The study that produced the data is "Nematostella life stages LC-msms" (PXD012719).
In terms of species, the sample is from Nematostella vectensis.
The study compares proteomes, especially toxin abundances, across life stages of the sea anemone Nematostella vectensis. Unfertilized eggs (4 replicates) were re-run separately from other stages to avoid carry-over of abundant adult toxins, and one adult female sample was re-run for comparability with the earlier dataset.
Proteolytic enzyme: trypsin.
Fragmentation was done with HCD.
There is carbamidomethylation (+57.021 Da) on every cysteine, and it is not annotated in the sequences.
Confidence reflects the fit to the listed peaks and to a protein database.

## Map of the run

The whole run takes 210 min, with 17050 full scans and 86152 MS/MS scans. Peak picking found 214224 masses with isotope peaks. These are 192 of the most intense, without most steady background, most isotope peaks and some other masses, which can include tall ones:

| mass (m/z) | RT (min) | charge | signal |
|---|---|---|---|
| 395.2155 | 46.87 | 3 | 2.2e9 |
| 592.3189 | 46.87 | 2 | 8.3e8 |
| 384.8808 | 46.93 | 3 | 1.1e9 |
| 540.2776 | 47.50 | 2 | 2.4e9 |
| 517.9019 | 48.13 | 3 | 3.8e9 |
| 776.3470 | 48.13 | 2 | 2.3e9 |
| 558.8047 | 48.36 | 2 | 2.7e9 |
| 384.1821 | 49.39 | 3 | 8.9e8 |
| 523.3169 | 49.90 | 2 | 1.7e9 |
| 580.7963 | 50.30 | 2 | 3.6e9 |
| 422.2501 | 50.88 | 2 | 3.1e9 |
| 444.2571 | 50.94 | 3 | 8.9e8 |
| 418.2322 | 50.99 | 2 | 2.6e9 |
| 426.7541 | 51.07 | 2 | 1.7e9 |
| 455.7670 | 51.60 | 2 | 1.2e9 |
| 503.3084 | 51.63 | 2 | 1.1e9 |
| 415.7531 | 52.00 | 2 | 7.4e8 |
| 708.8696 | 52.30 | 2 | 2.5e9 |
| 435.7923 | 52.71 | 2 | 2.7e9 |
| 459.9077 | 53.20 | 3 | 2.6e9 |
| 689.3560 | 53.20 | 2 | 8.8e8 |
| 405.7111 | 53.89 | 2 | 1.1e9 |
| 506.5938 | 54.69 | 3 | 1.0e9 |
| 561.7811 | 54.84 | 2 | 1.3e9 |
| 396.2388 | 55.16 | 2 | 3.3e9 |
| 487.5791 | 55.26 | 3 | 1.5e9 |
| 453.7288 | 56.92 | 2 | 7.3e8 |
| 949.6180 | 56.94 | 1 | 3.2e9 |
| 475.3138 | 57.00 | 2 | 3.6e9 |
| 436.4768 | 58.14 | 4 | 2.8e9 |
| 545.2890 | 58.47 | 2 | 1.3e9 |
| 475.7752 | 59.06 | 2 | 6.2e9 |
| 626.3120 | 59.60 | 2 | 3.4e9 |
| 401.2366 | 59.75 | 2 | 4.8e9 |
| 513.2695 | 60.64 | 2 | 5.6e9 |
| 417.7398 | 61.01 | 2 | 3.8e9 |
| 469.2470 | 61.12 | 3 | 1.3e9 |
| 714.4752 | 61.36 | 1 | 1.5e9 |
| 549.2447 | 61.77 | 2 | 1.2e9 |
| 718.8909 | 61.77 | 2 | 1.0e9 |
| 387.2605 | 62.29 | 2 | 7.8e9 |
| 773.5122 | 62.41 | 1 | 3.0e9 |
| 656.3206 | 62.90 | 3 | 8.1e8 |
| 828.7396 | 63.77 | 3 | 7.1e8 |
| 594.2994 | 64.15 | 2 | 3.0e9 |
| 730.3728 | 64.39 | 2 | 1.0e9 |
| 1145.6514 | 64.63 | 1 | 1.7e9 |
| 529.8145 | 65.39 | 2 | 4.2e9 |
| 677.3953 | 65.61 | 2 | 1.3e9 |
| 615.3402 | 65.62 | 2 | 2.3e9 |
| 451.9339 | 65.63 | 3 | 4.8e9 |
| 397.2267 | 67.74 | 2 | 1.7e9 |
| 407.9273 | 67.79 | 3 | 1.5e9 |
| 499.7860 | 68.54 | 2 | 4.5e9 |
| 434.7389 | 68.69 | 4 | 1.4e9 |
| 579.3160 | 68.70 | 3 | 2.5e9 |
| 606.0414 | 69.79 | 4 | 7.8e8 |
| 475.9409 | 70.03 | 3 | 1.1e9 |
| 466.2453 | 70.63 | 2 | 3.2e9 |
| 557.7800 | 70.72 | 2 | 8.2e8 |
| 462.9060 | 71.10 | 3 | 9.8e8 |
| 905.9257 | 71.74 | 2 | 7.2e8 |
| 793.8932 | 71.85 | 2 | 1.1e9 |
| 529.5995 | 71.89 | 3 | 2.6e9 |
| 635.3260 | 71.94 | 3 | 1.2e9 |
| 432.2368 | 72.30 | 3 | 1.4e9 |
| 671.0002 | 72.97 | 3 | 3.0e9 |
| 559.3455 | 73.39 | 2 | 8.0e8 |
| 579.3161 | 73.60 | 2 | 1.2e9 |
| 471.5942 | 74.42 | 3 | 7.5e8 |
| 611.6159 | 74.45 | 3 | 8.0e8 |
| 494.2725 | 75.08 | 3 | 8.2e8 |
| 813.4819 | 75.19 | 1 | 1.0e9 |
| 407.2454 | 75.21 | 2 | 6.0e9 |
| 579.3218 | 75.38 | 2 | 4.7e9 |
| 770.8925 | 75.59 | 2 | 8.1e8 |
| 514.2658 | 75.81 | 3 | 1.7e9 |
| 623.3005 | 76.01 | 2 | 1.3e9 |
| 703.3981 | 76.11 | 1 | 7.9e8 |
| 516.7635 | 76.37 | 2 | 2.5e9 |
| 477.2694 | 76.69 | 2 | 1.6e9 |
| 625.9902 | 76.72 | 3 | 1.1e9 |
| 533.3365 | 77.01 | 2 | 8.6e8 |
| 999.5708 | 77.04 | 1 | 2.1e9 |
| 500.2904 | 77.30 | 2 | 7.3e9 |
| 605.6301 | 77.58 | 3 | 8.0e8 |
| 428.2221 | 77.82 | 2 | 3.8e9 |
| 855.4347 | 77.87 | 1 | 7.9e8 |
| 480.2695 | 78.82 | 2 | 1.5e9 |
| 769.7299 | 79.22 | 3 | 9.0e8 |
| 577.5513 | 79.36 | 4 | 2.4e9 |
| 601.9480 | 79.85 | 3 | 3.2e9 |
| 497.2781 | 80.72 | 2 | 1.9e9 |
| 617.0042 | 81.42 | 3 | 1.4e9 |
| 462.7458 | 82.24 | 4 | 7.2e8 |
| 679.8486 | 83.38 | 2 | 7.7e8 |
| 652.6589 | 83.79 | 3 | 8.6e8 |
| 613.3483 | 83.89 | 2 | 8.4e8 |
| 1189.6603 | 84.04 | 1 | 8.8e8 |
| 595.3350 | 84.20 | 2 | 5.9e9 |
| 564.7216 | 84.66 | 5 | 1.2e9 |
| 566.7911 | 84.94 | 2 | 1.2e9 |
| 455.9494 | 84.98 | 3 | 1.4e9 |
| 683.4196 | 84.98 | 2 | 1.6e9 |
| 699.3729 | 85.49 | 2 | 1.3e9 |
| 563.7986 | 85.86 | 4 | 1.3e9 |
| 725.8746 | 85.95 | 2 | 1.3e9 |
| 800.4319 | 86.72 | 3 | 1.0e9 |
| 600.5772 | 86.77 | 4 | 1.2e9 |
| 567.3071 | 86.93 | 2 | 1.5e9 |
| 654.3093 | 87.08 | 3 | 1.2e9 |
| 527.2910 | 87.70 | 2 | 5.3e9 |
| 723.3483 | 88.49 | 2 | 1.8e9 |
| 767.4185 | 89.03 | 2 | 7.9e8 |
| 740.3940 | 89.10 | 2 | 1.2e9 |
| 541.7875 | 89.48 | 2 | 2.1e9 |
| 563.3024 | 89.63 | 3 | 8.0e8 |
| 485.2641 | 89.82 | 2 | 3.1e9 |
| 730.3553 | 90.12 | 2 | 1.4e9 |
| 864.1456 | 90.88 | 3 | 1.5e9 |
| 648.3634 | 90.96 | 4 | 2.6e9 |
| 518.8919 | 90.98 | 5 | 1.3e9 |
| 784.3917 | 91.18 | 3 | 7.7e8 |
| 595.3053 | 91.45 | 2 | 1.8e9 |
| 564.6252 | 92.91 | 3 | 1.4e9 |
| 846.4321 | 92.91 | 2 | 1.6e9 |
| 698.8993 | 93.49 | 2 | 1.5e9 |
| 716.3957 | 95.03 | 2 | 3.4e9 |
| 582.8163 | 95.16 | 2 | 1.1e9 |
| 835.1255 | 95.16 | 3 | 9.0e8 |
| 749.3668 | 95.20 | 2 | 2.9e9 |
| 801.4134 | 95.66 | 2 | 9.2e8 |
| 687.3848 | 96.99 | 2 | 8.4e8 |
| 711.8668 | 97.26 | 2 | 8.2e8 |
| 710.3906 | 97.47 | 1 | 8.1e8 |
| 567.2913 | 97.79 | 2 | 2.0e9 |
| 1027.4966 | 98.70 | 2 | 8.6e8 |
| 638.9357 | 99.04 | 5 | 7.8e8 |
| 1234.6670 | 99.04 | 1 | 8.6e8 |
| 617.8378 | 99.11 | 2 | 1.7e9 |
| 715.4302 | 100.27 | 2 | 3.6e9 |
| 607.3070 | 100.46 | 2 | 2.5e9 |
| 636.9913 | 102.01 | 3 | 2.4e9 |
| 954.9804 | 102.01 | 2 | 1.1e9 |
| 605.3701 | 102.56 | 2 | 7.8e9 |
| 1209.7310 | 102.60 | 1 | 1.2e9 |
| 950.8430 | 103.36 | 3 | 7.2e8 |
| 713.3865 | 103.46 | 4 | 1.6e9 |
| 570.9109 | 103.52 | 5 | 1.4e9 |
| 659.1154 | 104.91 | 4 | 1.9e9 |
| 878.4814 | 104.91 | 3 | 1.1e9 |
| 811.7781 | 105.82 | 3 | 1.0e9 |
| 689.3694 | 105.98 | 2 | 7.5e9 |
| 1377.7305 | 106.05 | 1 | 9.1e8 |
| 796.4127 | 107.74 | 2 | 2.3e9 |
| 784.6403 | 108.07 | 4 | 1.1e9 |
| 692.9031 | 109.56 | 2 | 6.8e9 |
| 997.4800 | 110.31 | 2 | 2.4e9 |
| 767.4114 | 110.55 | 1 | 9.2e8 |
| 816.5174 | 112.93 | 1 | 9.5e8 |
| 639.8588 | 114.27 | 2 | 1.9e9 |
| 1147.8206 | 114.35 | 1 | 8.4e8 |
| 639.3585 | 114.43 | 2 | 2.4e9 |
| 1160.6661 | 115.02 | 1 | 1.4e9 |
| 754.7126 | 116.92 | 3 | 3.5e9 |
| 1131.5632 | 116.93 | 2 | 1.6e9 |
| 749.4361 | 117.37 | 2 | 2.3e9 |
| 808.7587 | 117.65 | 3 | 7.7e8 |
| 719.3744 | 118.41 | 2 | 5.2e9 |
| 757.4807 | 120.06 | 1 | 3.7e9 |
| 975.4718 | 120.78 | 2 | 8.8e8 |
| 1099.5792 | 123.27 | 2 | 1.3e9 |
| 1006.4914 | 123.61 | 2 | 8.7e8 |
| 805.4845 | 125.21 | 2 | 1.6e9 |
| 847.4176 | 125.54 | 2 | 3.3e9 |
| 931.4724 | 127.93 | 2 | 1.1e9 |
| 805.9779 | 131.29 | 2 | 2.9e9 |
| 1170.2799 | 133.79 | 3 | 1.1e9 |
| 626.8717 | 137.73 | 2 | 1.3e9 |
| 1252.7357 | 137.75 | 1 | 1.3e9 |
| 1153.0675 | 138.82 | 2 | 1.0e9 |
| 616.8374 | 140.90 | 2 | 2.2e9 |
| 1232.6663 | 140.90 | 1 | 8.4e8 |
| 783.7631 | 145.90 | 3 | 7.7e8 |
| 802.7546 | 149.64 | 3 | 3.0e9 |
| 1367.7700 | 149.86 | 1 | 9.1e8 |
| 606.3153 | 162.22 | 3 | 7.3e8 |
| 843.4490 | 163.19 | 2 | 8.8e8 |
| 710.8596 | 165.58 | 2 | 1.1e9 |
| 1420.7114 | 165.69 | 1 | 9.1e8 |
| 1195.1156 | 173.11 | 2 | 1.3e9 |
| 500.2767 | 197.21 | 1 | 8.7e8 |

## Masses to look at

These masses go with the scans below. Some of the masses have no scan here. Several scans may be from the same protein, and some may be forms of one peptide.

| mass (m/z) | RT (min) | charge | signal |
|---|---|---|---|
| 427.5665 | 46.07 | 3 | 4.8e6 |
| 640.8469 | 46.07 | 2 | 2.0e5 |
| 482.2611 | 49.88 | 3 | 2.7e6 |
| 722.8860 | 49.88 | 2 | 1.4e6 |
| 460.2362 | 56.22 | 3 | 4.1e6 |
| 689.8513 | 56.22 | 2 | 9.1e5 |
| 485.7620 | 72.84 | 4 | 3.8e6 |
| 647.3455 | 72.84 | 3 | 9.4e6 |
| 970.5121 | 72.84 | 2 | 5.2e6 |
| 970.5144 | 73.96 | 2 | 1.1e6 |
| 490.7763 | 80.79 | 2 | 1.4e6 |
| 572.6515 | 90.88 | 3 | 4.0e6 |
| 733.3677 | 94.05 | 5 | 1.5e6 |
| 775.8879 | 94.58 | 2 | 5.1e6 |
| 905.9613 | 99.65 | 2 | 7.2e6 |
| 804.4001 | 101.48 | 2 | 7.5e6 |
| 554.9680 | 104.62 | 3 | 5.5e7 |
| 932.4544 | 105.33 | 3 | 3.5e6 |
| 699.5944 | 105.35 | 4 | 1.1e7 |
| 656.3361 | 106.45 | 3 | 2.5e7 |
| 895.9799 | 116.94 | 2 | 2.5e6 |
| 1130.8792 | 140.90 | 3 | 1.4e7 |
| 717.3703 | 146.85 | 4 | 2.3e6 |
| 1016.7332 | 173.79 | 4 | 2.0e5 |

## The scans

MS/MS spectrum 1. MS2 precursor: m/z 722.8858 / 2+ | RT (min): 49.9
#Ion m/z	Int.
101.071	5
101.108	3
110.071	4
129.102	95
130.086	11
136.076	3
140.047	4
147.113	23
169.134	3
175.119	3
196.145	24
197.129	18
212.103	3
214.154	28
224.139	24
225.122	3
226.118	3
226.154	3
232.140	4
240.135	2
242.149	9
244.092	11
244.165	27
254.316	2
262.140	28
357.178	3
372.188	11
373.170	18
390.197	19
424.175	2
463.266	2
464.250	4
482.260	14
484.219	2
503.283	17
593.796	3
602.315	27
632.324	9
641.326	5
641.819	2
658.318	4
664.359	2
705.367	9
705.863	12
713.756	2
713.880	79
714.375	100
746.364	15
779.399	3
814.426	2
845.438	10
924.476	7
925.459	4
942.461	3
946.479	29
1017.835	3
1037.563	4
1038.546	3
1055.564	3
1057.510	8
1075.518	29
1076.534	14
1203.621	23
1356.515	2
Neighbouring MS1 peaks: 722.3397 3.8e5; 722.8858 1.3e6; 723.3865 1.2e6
Suggested sequence: QLKETVNEIQDK (0.99)
Annotated peaks: 714.375 parent-NH3^2+, 129.102 y1-H2O, 713.880 parent-H2O^2+, 1075.518 y9, 946.479 y8, 214.154 a2, 262.140 y2, 602.315 y10^2+, 224.139 b2-H2O, 147.113 y1, 1203.621 y10, 390.197 y3, 373.170 y3-NH3, 503.283 y4, 746.364 y6, 482.260 b4-NH3, 372.188 y3-H2O, 130.086 y1-NH3, 244.092 internal-NE, 845.438 y7, 242.149 b2, 632.324 y5, 1057.510 y9-H2O, 924.476 b8-H2O, 641.326 b11-NH3^2+, 101.071 a1, 1037.563 b9-H2O, 925.459 b8-NH3, 225.122 b2-NH3, 357.178 internal-NEI, 101.108 imm K, 1055.564 b9, 593.796 y10-NH3^2+, 1038.546 b9-NH3

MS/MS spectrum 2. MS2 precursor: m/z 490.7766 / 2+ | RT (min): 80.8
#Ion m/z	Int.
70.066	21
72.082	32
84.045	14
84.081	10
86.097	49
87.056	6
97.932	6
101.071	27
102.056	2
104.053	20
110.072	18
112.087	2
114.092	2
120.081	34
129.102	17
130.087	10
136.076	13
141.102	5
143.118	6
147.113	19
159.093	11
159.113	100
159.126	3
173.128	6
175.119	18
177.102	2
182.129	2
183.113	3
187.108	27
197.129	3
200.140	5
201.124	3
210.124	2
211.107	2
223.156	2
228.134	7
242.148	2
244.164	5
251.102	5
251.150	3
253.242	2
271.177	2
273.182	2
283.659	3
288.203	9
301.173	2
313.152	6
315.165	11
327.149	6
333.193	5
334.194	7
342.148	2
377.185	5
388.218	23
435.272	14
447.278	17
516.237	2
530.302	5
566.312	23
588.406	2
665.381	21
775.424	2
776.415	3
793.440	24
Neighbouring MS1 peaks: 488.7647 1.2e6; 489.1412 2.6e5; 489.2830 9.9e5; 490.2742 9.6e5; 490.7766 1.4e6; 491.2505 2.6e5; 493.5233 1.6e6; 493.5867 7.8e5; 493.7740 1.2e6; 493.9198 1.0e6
Suggested sequence: SVQVMFIR picked at isotope +1 (0.99)
Annotated peaks: 159.113 a2, 86.097 imm L/I, 120.081 imm F, 72.082 imm V, 101.071 imm Q, 187.108 b2, 793.440 y6, 566.312 y4, 665.381 y5, 104.053 imm M, 175.119 y1, 435.272 y3, 84.045 imm Q-NH3, 315.165 b3, 288.203 y2, 228.134 internal-VQ, 200.140 internal-VQ-CO, 333.193 y5^2+, 283.659 y4^2+, 776.415 y6-NH3, 271.177 y2-NH3, 112.087 imm R-NH3

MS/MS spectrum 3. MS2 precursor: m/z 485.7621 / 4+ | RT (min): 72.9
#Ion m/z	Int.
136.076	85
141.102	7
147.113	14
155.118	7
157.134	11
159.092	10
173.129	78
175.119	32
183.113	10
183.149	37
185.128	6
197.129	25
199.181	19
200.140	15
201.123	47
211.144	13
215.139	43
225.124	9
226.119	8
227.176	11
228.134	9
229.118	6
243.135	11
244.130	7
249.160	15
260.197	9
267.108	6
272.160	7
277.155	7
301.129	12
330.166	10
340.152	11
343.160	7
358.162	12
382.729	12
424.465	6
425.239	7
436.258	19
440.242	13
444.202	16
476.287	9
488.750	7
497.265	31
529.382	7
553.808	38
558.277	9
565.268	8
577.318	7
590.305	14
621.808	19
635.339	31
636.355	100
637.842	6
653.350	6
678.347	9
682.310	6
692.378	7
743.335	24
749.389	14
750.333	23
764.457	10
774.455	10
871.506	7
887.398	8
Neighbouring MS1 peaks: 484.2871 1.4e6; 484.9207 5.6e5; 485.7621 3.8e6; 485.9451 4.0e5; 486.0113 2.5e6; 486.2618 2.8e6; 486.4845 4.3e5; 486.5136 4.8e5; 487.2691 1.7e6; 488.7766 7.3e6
Suggested sequence: TVELDIYLNDKPVQHR (0.99)
Annotated peaks: 636.355 y5, 136.076 imm Y, 173.129 a2, 201.123 b2, 215.139 internal-EL-CO, 553.808 y9^2+, 175.119 y1, 497.265 y8^2+, 635.339 y10^2+, 197.129 internal-PV, 200.140 internal-LN-CO, 249.160 internal-IY-CO, 749.389 y12^2+, 440.242 y3, 382.729 y6^2+, 358.162 internal-ELD, 243.135 internal-EL, 340.152 internal-ELD-H2O, 183.113 b2-H2O, 330.166 b3, 764.457 y6, 558.277 b5, 225.124 internal-EL-H2O, 228.134 internal-LN, 244.130 internal-DK, 425.239 b4-H2O, 277.155 internal-IY, 488.750 y8-NH3^2+, 343.160 internal-LND, 653.350 b6-H2O, 229.118 internal-VE

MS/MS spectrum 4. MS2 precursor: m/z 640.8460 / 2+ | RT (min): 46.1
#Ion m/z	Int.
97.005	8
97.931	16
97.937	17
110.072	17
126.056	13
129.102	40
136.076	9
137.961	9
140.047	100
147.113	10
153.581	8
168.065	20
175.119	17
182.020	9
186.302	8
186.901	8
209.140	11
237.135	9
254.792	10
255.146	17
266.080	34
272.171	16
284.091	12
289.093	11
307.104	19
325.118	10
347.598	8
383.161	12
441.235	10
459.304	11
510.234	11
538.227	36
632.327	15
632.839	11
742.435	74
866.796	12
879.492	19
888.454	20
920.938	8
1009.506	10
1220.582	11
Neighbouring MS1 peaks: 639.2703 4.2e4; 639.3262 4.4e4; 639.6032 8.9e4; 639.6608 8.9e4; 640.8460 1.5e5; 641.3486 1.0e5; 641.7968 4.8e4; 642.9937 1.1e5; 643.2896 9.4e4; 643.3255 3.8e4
Suggested sequence: HVRPEVYQPR (0.98)
Annotated peaks: 888.454 y7, 255.146 y2-NH3, 175.119 y1, 110.072 imm H, 272.171 y2, 632.327 parent-NH3^2+, 209.140 a2, 1009.506 b8, 441.235 b7^2+, 237.135 b2, 136.076 imm Y

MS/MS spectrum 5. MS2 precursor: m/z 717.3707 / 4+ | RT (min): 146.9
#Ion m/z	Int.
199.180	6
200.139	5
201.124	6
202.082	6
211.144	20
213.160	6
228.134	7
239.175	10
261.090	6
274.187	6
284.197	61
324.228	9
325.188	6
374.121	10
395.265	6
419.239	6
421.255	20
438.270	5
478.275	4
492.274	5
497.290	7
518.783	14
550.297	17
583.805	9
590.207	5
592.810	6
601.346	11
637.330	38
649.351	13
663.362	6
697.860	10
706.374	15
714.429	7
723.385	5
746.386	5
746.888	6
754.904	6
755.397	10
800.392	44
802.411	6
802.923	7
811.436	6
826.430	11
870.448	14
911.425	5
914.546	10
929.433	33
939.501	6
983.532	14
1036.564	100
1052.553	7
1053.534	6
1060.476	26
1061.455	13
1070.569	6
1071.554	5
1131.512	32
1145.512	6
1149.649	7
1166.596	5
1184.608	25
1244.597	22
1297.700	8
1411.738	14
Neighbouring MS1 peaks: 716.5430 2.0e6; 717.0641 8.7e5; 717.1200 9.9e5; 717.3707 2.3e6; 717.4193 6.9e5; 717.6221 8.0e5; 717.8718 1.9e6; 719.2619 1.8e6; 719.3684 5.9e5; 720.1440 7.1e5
Suggested sequence: IVFHPEFLSNINPLLAMEYSEFVR picked at isotope +1 (0.99)
Annotated peaks: 800.392 y6, 637.330 y5, 929.433 y7, 1131.512 y9, 1060.476 y8, 1184.608 b10, 1244.597 y10, 211.144 internal-PL, 421.255 y3, 550.297 y4, 706.374 b12^2+, 983.532 b8, 1411.738 b12, 870.448 b7, 649.351 b11^2+, 697.860 b12-NH3^2+, 583.805 b10-H2O^2+, 324.228 internal-PLL, 1297.700 b11, 497.290 b4, 802.923 b14-NH3^2+, 228.134 internal-NI, 1052.553 b9-H2O, 325.188 internal-INP, 754.904 b13^2+, 395.265 internal-PLLA, 1070.569 b9, 746.888 b13-NH3^2+ iso1, 811.436 b14^2+, 261.090 internal-ME, 592.810 b10^2+, 213.160 b2, 274.187 y2, 202.082 internal-SN, 201.124 internal-LS, 1166.596 b10-H2O, 492.274 b8^2+, 200.139 internal-NI-CO, 911.425 y7-H2O, 438.270 internal-INPL, 746.386 b13-NH3^2+, 723.385 b6

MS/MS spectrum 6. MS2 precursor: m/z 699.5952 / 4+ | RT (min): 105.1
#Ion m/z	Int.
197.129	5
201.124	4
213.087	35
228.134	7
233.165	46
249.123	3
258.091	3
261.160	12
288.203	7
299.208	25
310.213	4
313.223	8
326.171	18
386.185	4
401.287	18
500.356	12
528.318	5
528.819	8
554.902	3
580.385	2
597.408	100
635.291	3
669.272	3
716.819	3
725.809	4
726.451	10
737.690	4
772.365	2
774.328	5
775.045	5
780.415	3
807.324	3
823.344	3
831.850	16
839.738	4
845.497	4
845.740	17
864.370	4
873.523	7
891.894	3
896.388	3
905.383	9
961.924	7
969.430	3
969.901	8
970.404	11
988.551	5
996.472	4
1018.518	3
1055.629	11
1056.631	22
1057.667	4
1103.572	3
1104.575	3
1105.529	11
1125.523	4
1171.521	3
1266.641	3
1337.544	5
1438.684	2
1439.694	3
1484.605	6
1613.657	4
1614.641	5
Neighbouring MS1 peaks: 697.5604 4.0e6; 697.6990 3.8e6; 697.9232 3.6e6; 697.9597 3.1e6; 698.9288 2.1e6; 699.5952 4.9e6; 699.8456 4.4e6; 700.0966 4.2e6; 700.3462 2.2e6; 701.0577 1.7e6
Suggested sequence: FLPDLPCKEEKGDYDDFEPVLLR (0.99)
Annotated peaks: 597.408 y5, 233.165 a2, 213.087 internal-PD, 299.208 y5^2+, 401.287 y3, 326.171 internal-LPD, 845.740 y21^3+, 261.160 b2, 500.356 y4, 1105.529 y18^2+, 726.451 y6, 961.924 b16^2+, 873.523 y7, 288.203 y2, 197.129 internal-PV, 988.551 y8, 775.045 y19^3+, 310.213 internal-PVL, 386.185 internal-PCK, 1266.641 y10, 1439.694 y12 iso1, 1104.575 y9 iso1, 1103.572 y9, 258.091 internal-PC, 772.365 internal-PCKEEK, 580.385 y5-NH3, 1438.684 y12

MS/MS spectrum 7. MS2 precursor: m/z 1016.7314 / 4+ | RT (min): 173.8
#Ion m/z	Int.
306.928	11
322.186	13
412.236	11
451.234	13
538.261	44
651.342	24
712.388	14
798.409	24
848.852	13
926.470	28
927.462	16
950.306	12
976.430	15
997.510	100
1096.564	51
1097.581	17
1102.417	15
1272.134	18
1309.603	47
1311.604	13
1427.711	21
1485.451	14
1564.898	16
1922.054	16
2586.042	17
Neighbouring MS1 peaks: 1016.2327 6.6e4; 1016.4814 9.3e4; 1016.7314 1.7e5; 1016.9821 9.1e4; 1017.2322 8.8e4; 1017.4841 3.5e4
Suggested sequence: ADLWENCHIGLPDGDTEANDSLVLGCLVAQFISEFR picked at isotope +2 (0.85) / ADLWENCHIGLPDGDTEAN[+0.9840]DSLVLGCLVAQFISEFR picked at isotope +1 (0.05)
Annotated peaks (first sequence): 997.510 y8, 1096.564 y9, 1309.603 b11, 538.261 y4, 926.470 y7, 798.409 y6, 651.342 y5, 322.186 y2, 451.234 y3

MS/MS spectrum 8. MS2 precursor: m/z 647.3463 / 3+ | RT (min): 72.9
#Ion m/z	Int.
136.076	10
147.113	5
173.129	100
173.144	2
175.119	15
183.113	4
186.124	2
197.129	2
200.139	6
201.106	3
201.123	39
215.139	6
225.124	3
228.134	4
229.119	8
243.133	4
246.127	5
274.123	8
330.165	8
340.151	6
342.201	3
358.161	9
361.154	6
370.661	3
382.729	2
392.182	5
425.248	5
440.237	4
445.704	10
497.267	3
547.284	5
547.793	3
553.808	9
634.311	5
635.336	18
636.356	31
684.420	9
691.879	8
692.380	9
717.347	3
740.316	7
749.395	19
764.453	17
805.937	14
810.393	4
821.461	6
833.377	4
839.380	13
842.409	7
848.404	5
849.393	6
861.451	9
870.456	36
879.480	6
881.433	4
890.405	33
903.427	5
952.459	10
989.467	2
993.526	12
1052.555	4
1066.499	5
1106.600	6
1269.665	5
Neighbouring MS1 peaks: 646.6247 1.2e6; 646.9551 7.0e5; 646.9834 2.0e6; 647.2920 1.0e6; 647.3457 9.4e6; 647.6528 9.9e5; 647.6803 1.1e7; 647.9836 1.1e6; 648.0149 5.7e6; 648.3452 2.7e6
The same neutral mass as scan 3, at another charge and at about the same time. Recurring here: that scan's y3, y5, y6, y6^2+, y8^2+, y9^2+, y10^2+ and y12^2+.
Suggested sequence: TVELDIYLNDKPVQHR (0.99)
Annotated peaks: 173.129 a2, 201.123 b2, 870.456 y14^2+, 636.356 y5, 749.395 y12^2+, 635.336 y10^2+, 764.453 y6, 175.119 y1, 805.937 y13^2+, 993.526 y8, 136.076 imm Y, 861.451 y14-H2O^2+, 553.808 y9^2+, 692.380 y11^2+ iso1, 358.161 internal-ELD, 330.165 b3, 691.879 y11^2+, 229.119 internal-VE, 1106.600 y9, 340.151 internal-ELD-H2O, 200.139 internal-LN-CO, 215.139 internal-EL-CO, 879.480 y7, 1269.665 y10, 392.182 internal-DIY, 243.133 internal-EL, 228.134 internal-LN, 440.237 y3, 183.113 b2-H2O, 225.124 internal-EL-H2O, 497.267 y8^2+, 342.201 internal-VEL, 382.729 y6^2+, 197.129 internal-PV

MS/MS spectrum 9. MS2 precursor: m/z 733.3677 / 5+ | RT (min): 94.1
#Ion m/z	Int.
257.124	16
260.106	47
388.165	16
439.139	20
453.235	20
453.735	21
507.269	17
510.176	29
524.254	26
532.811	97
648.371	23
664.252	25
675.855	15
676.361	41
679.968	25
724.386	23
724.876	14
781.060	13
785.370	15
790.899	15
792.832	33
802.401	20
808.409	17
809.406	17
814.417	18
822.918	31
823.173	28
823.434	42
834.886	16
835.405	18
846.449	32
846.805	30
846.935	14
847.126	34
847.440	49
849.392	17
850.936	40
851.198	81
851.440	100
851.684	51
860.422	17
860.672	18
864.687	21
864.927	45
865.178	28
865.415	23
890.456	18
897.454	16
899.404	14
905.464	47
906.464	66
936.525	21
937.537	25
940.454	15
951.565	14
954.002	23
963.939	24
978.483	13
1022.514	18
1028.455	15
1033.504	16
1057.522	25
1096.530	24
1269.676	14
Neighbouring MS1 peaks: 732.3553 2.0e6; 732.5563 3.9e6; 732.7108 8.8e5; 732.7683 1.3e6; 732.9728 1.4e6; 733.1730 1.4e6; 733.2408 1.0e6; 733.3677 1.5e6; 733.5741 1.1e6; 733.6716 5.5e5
Suggested sequence: CVLGAQ[+0.9840]HPEMPPVVTHNVLNDATDPILCHIRR picked at isotope +2 (0.35) / CVLGAQHPEMPPVVTHNVLNDATDPILCHIRR picked at isotope +3 (0.30) / CVLGAQHPEMPPVVTHN[+0.9840]VLNDATDPILCHIRR picked at isotope +2 (0.25)
Annotated peaks (first sequence): 532.811 y8^2+, 847.440 y14^2+, 260.106 b2, 676.361 y11^2+, 846.449 y22^3+, 954.002 y16^2+, 1022.514 y17^2+, 809.406 b15^2+, 790.899 y13^2+, 724.876 y12-H2O^2+

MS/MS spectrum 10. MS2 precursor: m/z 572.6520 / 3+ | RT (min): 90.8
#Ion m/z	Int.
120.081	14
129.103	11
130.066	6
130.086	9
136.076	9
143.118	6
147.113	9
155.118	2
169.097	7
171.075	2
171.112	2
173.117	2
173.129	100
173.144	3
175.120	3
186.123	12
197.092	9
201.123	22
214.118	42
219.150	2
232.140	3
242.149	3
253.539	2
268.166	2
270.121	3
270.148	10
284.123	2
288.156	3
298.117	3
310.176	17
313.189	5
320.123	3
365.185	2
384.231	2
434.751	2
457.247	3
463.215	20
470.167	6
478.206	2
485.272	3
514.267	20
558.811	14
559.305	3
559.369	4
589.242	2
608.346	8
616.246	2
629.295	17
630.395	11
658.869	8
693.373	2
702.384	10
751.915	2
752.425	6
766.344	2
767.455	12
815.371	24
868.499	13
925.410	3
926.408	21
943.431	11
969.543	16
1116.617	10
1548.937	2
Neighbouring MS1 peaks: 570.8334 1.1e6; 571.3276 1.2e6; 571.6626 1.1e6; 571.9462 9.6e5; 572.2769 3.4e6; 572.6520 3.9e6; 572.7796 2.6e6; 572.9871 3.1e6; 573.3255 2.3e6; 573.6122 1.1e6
Suggested sequence: VNVSTVFTTHATLLGR (0.99)
Annotated peaks: 214.118 b2, 969.543 y9, 558.811 y10^2+, 120.081 imm F, 868.499 y8, 767.455 y7, 186.123 a2, 630.395 y6, 1116.617 y10, 702.384 y13^2+, 197.092 b2-NH3, 658.869 y12^2+, 608.346 y11^2+, 313.189 b3, 485.272 y9^2+, 175.120 y1, 288.156 internal-VST, 232.140 y2, 384.231 y7^2+, 751.915 y14^2+, 173.117 y3^2+, 693.373 y13-H2O^2+, 434.751 y8^2+

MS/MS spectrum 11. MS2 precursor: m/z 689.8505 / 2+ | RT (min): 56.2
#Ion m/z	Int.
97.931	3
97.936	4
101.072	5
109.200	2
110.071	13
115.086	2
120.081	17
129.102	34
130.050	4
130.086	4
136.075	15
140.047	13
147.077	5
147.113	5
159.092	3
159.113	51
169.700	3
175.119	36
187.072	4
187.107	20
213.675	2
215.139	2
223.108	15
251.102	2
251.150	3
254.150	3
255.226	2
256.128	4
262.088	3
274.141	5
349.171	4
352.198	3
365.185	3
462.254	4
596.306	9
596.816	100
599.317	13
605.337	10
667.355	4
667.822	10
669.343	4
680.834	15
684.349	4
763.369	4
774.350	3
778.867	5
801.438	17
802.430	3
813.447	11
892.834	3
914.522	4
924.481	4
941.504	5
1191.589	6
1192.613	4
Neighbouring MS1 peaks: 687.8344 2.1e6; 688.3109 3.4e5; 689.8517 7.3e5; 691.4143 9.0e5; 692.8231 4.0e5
Suggested sequence: SVSYQTIHLSDK picked at isotope +1 (0.90)
Annotated peaks: 159.113 a2, 129.102 y1-H2O, 187.107 b2, 136.075 imm Y, 680.834 parent-NH3^2+, 599.317 y5, 110.071 imm H, 813.447 y7, 596.306 y10^2+, 1191.589 y10, 274.141 b3, 941.504 y8, 147.113 y1, 101.072 imm Q, 349.171 y3, 924.481 y8-NH3, 130.086 y1-NH3, 256.128 b3-H2O, 462.254 y4, 352.198 internal-TIH

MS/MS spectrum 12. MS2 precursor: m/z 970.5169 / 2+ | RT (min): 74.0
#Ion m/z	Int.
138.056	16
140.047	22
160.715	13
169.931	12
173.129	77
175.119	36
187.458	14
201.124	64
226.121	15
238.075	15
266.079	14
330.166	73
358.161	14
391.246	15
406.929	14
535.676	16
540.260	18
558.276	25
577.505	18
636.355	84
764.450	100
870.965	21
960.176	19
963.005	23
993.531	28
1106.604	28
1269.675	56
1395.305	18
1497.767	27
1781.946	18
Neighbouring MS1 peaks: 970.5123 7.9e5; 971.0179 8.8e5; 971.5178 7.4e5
The same neutral mass as scan 3, at another charge. The peaks in common include scan 3's b2, b3, b5, y1, y5 and y6.
Suggested sequence: TVELDIYLNDKPVQHR (0.99)
Annotated peaks: 764.450 y6, 636.355 y5, 173.129 a2, 330.166 b3, 201.124 b2, 1269.675 y10, 175.119 y1, 993.531 y8, 1106.604 y9, 1497.767 y12, 558.276 b5, 540.260 b5-H2O, 358.161 internal-ELD

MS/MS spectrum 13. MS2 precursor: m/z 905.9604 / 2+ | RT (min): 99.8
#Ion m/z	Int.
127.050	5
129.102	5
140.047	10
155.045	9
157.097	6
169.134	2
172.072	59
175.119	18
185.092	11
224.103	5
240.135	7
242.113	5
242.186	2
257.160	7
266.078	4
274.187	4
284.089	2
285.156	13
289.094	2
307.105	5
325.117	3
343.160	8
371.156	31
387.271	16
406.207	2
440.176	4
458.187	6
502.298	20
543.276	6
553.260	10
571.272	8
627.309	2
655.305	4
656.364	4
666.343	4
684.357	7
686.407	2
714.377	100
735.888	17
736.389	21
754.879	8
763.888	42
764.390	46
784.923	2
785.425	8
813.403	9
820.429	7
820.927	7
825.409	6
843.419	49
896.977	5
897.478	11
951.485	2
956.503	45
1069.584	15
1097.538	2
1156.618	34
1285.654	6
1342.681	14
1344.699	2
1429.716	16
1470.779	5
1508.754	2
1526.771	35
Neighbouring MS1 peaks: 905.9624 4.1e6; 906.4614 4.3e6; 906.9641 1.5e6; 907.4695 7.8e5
Suggested sequence: GNLPSGESLLEPDDIVR (0.99)
Annotated peaks: 714.377 y6, 172.072 b2, 843.419 y7, 764.390 y14^2+ iso1, 956.503 y8, 763.888 y14^2+, 1526.771 y14, 1156.618 y10, 371.156 internal-PSGE, 502.298 y4, 175.119 y1, 1429.716 y13, 387.271 y3, 1069.584 y9, 1342.681 y12, 285.156 b3, 185.092 internal-PS, 155.045 b2-NH3, 754.879 y14-H2O^2+, 571.272 internal-PSGESL, 820.927 y15^2+ iso1, 257.160 a3, 820.429 y15^2+, 458.187 internal-PSGES, 1285.654 y11, 157.097 internal-PS-CO, 825.409 y7-H2O, 242.113 internal-PSG, 224.103 internal-PSG-H2O, 655.305 b7, 274.187 y2, 1508.754 y14-H2O, 1097.538 b11, 627.309 a7, 951.485 b10-NH3

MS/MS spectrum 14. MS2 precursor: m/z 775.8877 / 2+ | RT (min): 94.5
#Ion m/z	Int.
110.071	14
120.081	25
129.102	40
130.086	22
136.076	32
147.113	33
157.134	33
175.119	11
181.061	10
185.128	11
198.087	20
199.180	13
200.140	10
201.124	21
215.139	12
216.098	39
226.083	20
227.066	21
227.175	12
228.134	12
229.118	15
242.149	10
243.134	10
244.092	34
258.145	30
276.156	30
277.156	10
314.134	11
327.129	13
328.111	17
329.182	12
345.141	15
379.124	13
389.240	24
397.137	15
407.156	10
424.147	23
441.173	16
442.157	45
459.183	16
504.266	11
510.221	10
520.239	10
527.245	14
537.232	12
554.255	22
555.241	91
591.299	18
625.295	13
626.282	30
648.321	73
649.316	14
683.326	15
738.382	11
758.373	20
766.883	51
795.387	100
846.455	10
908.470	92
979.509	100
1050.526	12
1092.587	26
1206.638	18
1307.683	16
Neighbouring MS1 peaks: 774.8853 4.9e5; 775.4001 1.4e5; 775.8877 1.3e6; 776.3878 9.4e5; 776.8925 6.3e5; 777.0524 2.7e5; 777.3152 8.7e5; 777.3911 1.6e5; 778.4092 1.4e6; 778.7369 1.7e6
Suggested sequence: QDTNLALFGSDIEK (0.99)
Annotated peaks: 979.509 y9, 795.387 y7, 908.470 y8, 555.241 b5-NH3, 648.321 y6, 766.883 parent-H2O^2+, 442.157 b4-NH3, 129.102 y1-H2O, 216.098 a2, 244.092 b2, 147.113 y1, 157.134 internal-LA-CO, 276.156 y2, 258.145 y2-H2O, 626.282 b6-NH3, 1092.587 y10, 120.081 imm F, 389.240 y3, 130.086 y1-NH3, 554.255 b5-H2O, 227.066 b2-NH3, 201.124 internal-DI-CO, 226.083 b2-H2O, 591.299 y5, 1206.638 y11, 328.111 b3-NH3, 441.173 b4-H2O, 1307.683 y12, 459.183 b4, 345.141 b3, 229.118 internal-DI, 625.295 b6-H2O, 327.129 b3-H2O, 215.139 internal-IE-CO, 329.182 internal-TNL, 228.134 internal-NL, 185.128 internal-LA, 738.382 b7-H2O, 504.266 y4, 407.156 internal-FGSD, 243.134 internal-IE, 200.140 internal-NL-CO

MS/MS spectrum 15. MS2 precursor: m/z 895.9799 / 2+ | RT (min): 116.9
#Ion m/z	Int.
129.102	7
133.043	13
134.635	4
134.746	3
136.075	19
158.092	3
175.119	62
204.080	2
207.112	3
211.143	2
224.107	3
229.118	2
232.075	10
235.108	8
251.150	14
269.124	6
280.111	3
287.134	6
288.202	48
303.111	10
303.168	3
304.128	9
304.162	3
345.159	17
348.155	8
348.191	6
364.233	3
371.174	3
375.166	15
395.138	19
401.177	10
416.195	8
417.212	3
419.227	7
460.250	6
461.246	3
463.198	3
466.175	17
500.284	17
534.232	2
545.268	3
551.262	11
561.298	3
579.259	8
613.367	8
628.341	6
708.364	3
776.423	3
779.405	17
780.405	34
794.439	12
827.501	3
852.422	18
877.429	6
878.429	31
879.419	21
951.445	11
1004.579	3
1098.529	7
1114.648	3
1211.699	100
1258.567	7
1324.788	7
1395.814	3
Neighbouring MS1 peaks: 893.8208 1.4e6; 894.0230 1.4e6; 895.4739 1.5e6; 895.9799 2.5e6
Suggested sequence: YACALPSSLTIIPDIR picked at isotope +1 (0.99)
Annotated peaks: 1211.699 y11, 175.119 y1, 288.202 y2, 136.075 imm Y, 395.138 b3, 466.175 b4, 500.284 y4, 345.159 internal-CAL, 133.043 imm C(cam), 551.262 a5, 232.075 internal-AC, 303.111 internal-ACA, 235.108 b2, 579.259 b5, 613.367 y5, 416.195 internal-ACAL, 1324.788 y12, 207.112 a2, 158.092 y1-NH3, 827.501 y7, 1395.814 y13, 1114.648 y10, 229.118 internal-DI, 211.143 internal-LP, 204.080 internal-AC-CO

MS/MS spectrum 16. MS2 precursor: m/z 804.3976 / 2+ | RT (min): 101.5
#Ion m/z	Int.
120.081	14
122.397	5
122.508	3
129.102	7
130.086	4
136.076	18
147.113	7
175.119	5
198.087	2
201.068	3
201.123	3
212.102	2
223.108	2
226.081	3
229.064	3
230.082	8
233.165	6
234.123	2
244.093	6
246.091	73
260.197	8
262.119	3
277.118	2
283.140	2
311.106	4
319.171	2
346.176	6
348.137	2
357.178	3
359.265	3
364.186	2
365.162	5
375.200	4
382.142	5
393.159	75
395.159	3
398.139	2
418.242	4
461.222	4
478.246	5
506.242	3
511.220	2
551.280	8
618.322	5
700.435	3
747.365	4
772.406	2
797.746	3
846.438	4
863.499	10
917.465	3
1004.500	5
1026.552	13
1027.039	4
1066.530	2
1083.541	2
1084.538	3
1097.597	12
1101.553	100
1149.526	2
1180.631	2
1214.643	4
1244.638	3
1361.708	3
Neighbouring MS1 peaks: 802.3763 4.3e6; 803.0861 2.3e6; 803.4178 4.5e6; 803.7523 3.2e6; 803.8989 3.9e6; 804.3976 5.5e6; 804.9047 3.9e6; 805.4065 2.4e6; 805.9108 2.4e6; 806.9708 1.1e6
Suggested sequence: MNFIPSAVEAEVGSR picked at isotope +1 (0.99)
Annotated peaks: 1101.553 y11, 393.159 b3, 246.091 b2, 120.081 imm F, 551.280 y11^2+, 175.119 y1, 478.246 a4, 618.322 y6, 1004.500 y10, 365.162 a3, 418.242 y4, 375.200 internal-NFI, 747.365 y7, 1214.643 y12, 846.438 y8, 229.064 b2-NH3, 506.242 b4, 1084.538 y11-NH3, 1361.708 y13, 357.178 internal-AEVG, 917.465 y9, 262.119 internal-NF, 1083.541 y11-H2O, 234.123 internal-NF-CO, 319.171 y3

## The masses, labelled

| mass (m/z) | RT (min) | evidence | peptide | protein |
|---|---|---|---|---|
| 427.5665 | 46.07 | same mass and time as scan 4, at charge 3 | HVRPEVYQPR | Gelsolin-like domain-containing protein (A7RGU9) |
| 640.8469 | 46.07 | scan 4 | HVRPEVYQPR | Gelsolin-like domain-containing protein (A7RGU9) |
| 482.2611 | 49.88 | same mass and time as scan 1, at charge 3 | QLKETVNEIQDK | Glycogen [starch] synthase (A7RZD4) |
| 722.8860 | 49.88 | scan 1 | QLKETVNEIQDK | Glycogen [starch] synthase (A7RZD4) |
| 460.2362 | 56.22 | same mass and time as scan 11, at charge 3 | SVSYQTIHLSDK picked at isotope +1 | BIG2 domain-containing protein (A7S9N9) |
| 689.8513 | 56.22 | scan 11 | SVSYQTIHLSDK picked at isotope +1 | BIG2 domain-containing protein (A7S9N9) |
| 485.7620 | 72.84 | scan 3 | TVELDIYLNDKPVQHR | Gelsolin-like domain-containing protein (A7RGU9) |
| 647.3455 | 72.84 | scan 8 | TVELDIYLNDKPVQHR | Gelsolin-like domain-containing protein (A7RGU9) |
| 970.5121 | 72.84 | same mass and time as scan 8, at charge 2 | TVELDIYLNDKPVQHR | Gelsolin-like domain-containing protein (A7RGU9) |
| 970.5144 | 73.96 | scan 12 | TVELDIYLNDKPVQHR | Gelsolin-like domain-containing protein (A7RGU9) |
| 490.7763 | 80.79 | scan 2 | SVQVMFIR picked at isotope +1 | BIG2 domain-containing protein (A7S9N9) |
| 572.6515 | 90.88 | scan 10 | VNVSTVFTTHATLLGR | Glycogen [starch] synthase (A7RZD4) |
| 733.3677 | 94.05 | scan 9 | CVLGAQ[+0.9840]HPEMPPVVTHNVLNDATDPILCHIRR picked at isotope +2 (uncertain) | Glycogen [starch] synthase (A7RZD4) |
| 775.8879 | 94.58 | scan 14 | QDTNLALFGSDIEK | Gelsolin-like domain-containing protein (A7RGU9) |
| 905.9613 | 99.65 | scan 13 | GNLPSGESLLEPDDIVR | Glycogen [starch] synthase (A7RZD4) |
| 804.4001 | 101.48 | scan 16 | MNFIPSAVEAEVGSR picked at isotope +1 | BIG2 domain-containing protein (A7S9N9) |
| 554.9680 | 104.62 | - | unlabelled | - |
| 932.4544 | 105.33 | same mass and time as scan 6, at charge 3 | FLPDLPCKEEKGDYDDFEPVLLR | Gelsolin-like domain-containing protein (A7RGU9) |
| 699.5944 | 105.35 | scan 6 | FLPDLPCKEEKGDYDDFEPVLLR | Gelsolin-like domain-containing protein (A7RGU9) |
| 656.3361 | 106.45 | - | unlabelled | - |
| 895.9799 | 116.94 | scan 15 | YACALPSSLTIIPDIR picked at isotope +1 | BIG2 domain-containing protein (A7S9N9) |
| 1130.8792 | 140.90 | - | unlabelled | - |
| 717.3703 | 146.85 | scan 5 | IVFHPEFLSNINPLLAMEYSEFVR picked at isotope +1 | Glycogen [starch] synthase (A7RZD4) |
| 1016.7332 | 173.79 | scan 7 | ADLWENCHIGLPDGDTEANDSLVLGCLVAQFISEFR picked at isotope +2 | Glycogen [starch] synthase (A7RZD4) |

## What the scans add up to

- Scans 1, 5, 7, 9, 10 and 13: 6 peptides of Glycogen [starch] synthase (NEMVEDRAFT_v1g164483, A7RZD4). These scans cover residues 121-156, 186-201, 378-389, 401-417, 421-452 and 465-488 of its 660 residues.
- Scans 2, 11, 15 and 16: 4 peptides of BIG2 domain-containing protein (NEMVEDRAFT_v1g243793, A7S9N9). These scans cover residues 227-241, 438-453, 522-529 and 539-550 of its 1623 residues.
- Scans 3, 4, 6, 8, 12 and 14: 4 peptides of Gelsolin-like domain-containing protein (NEMVEDRAFT_v1g177729, A7RGU9). These scans cover residues 13-26, 113-128, 158-167 and 254-276 of its 395 residues.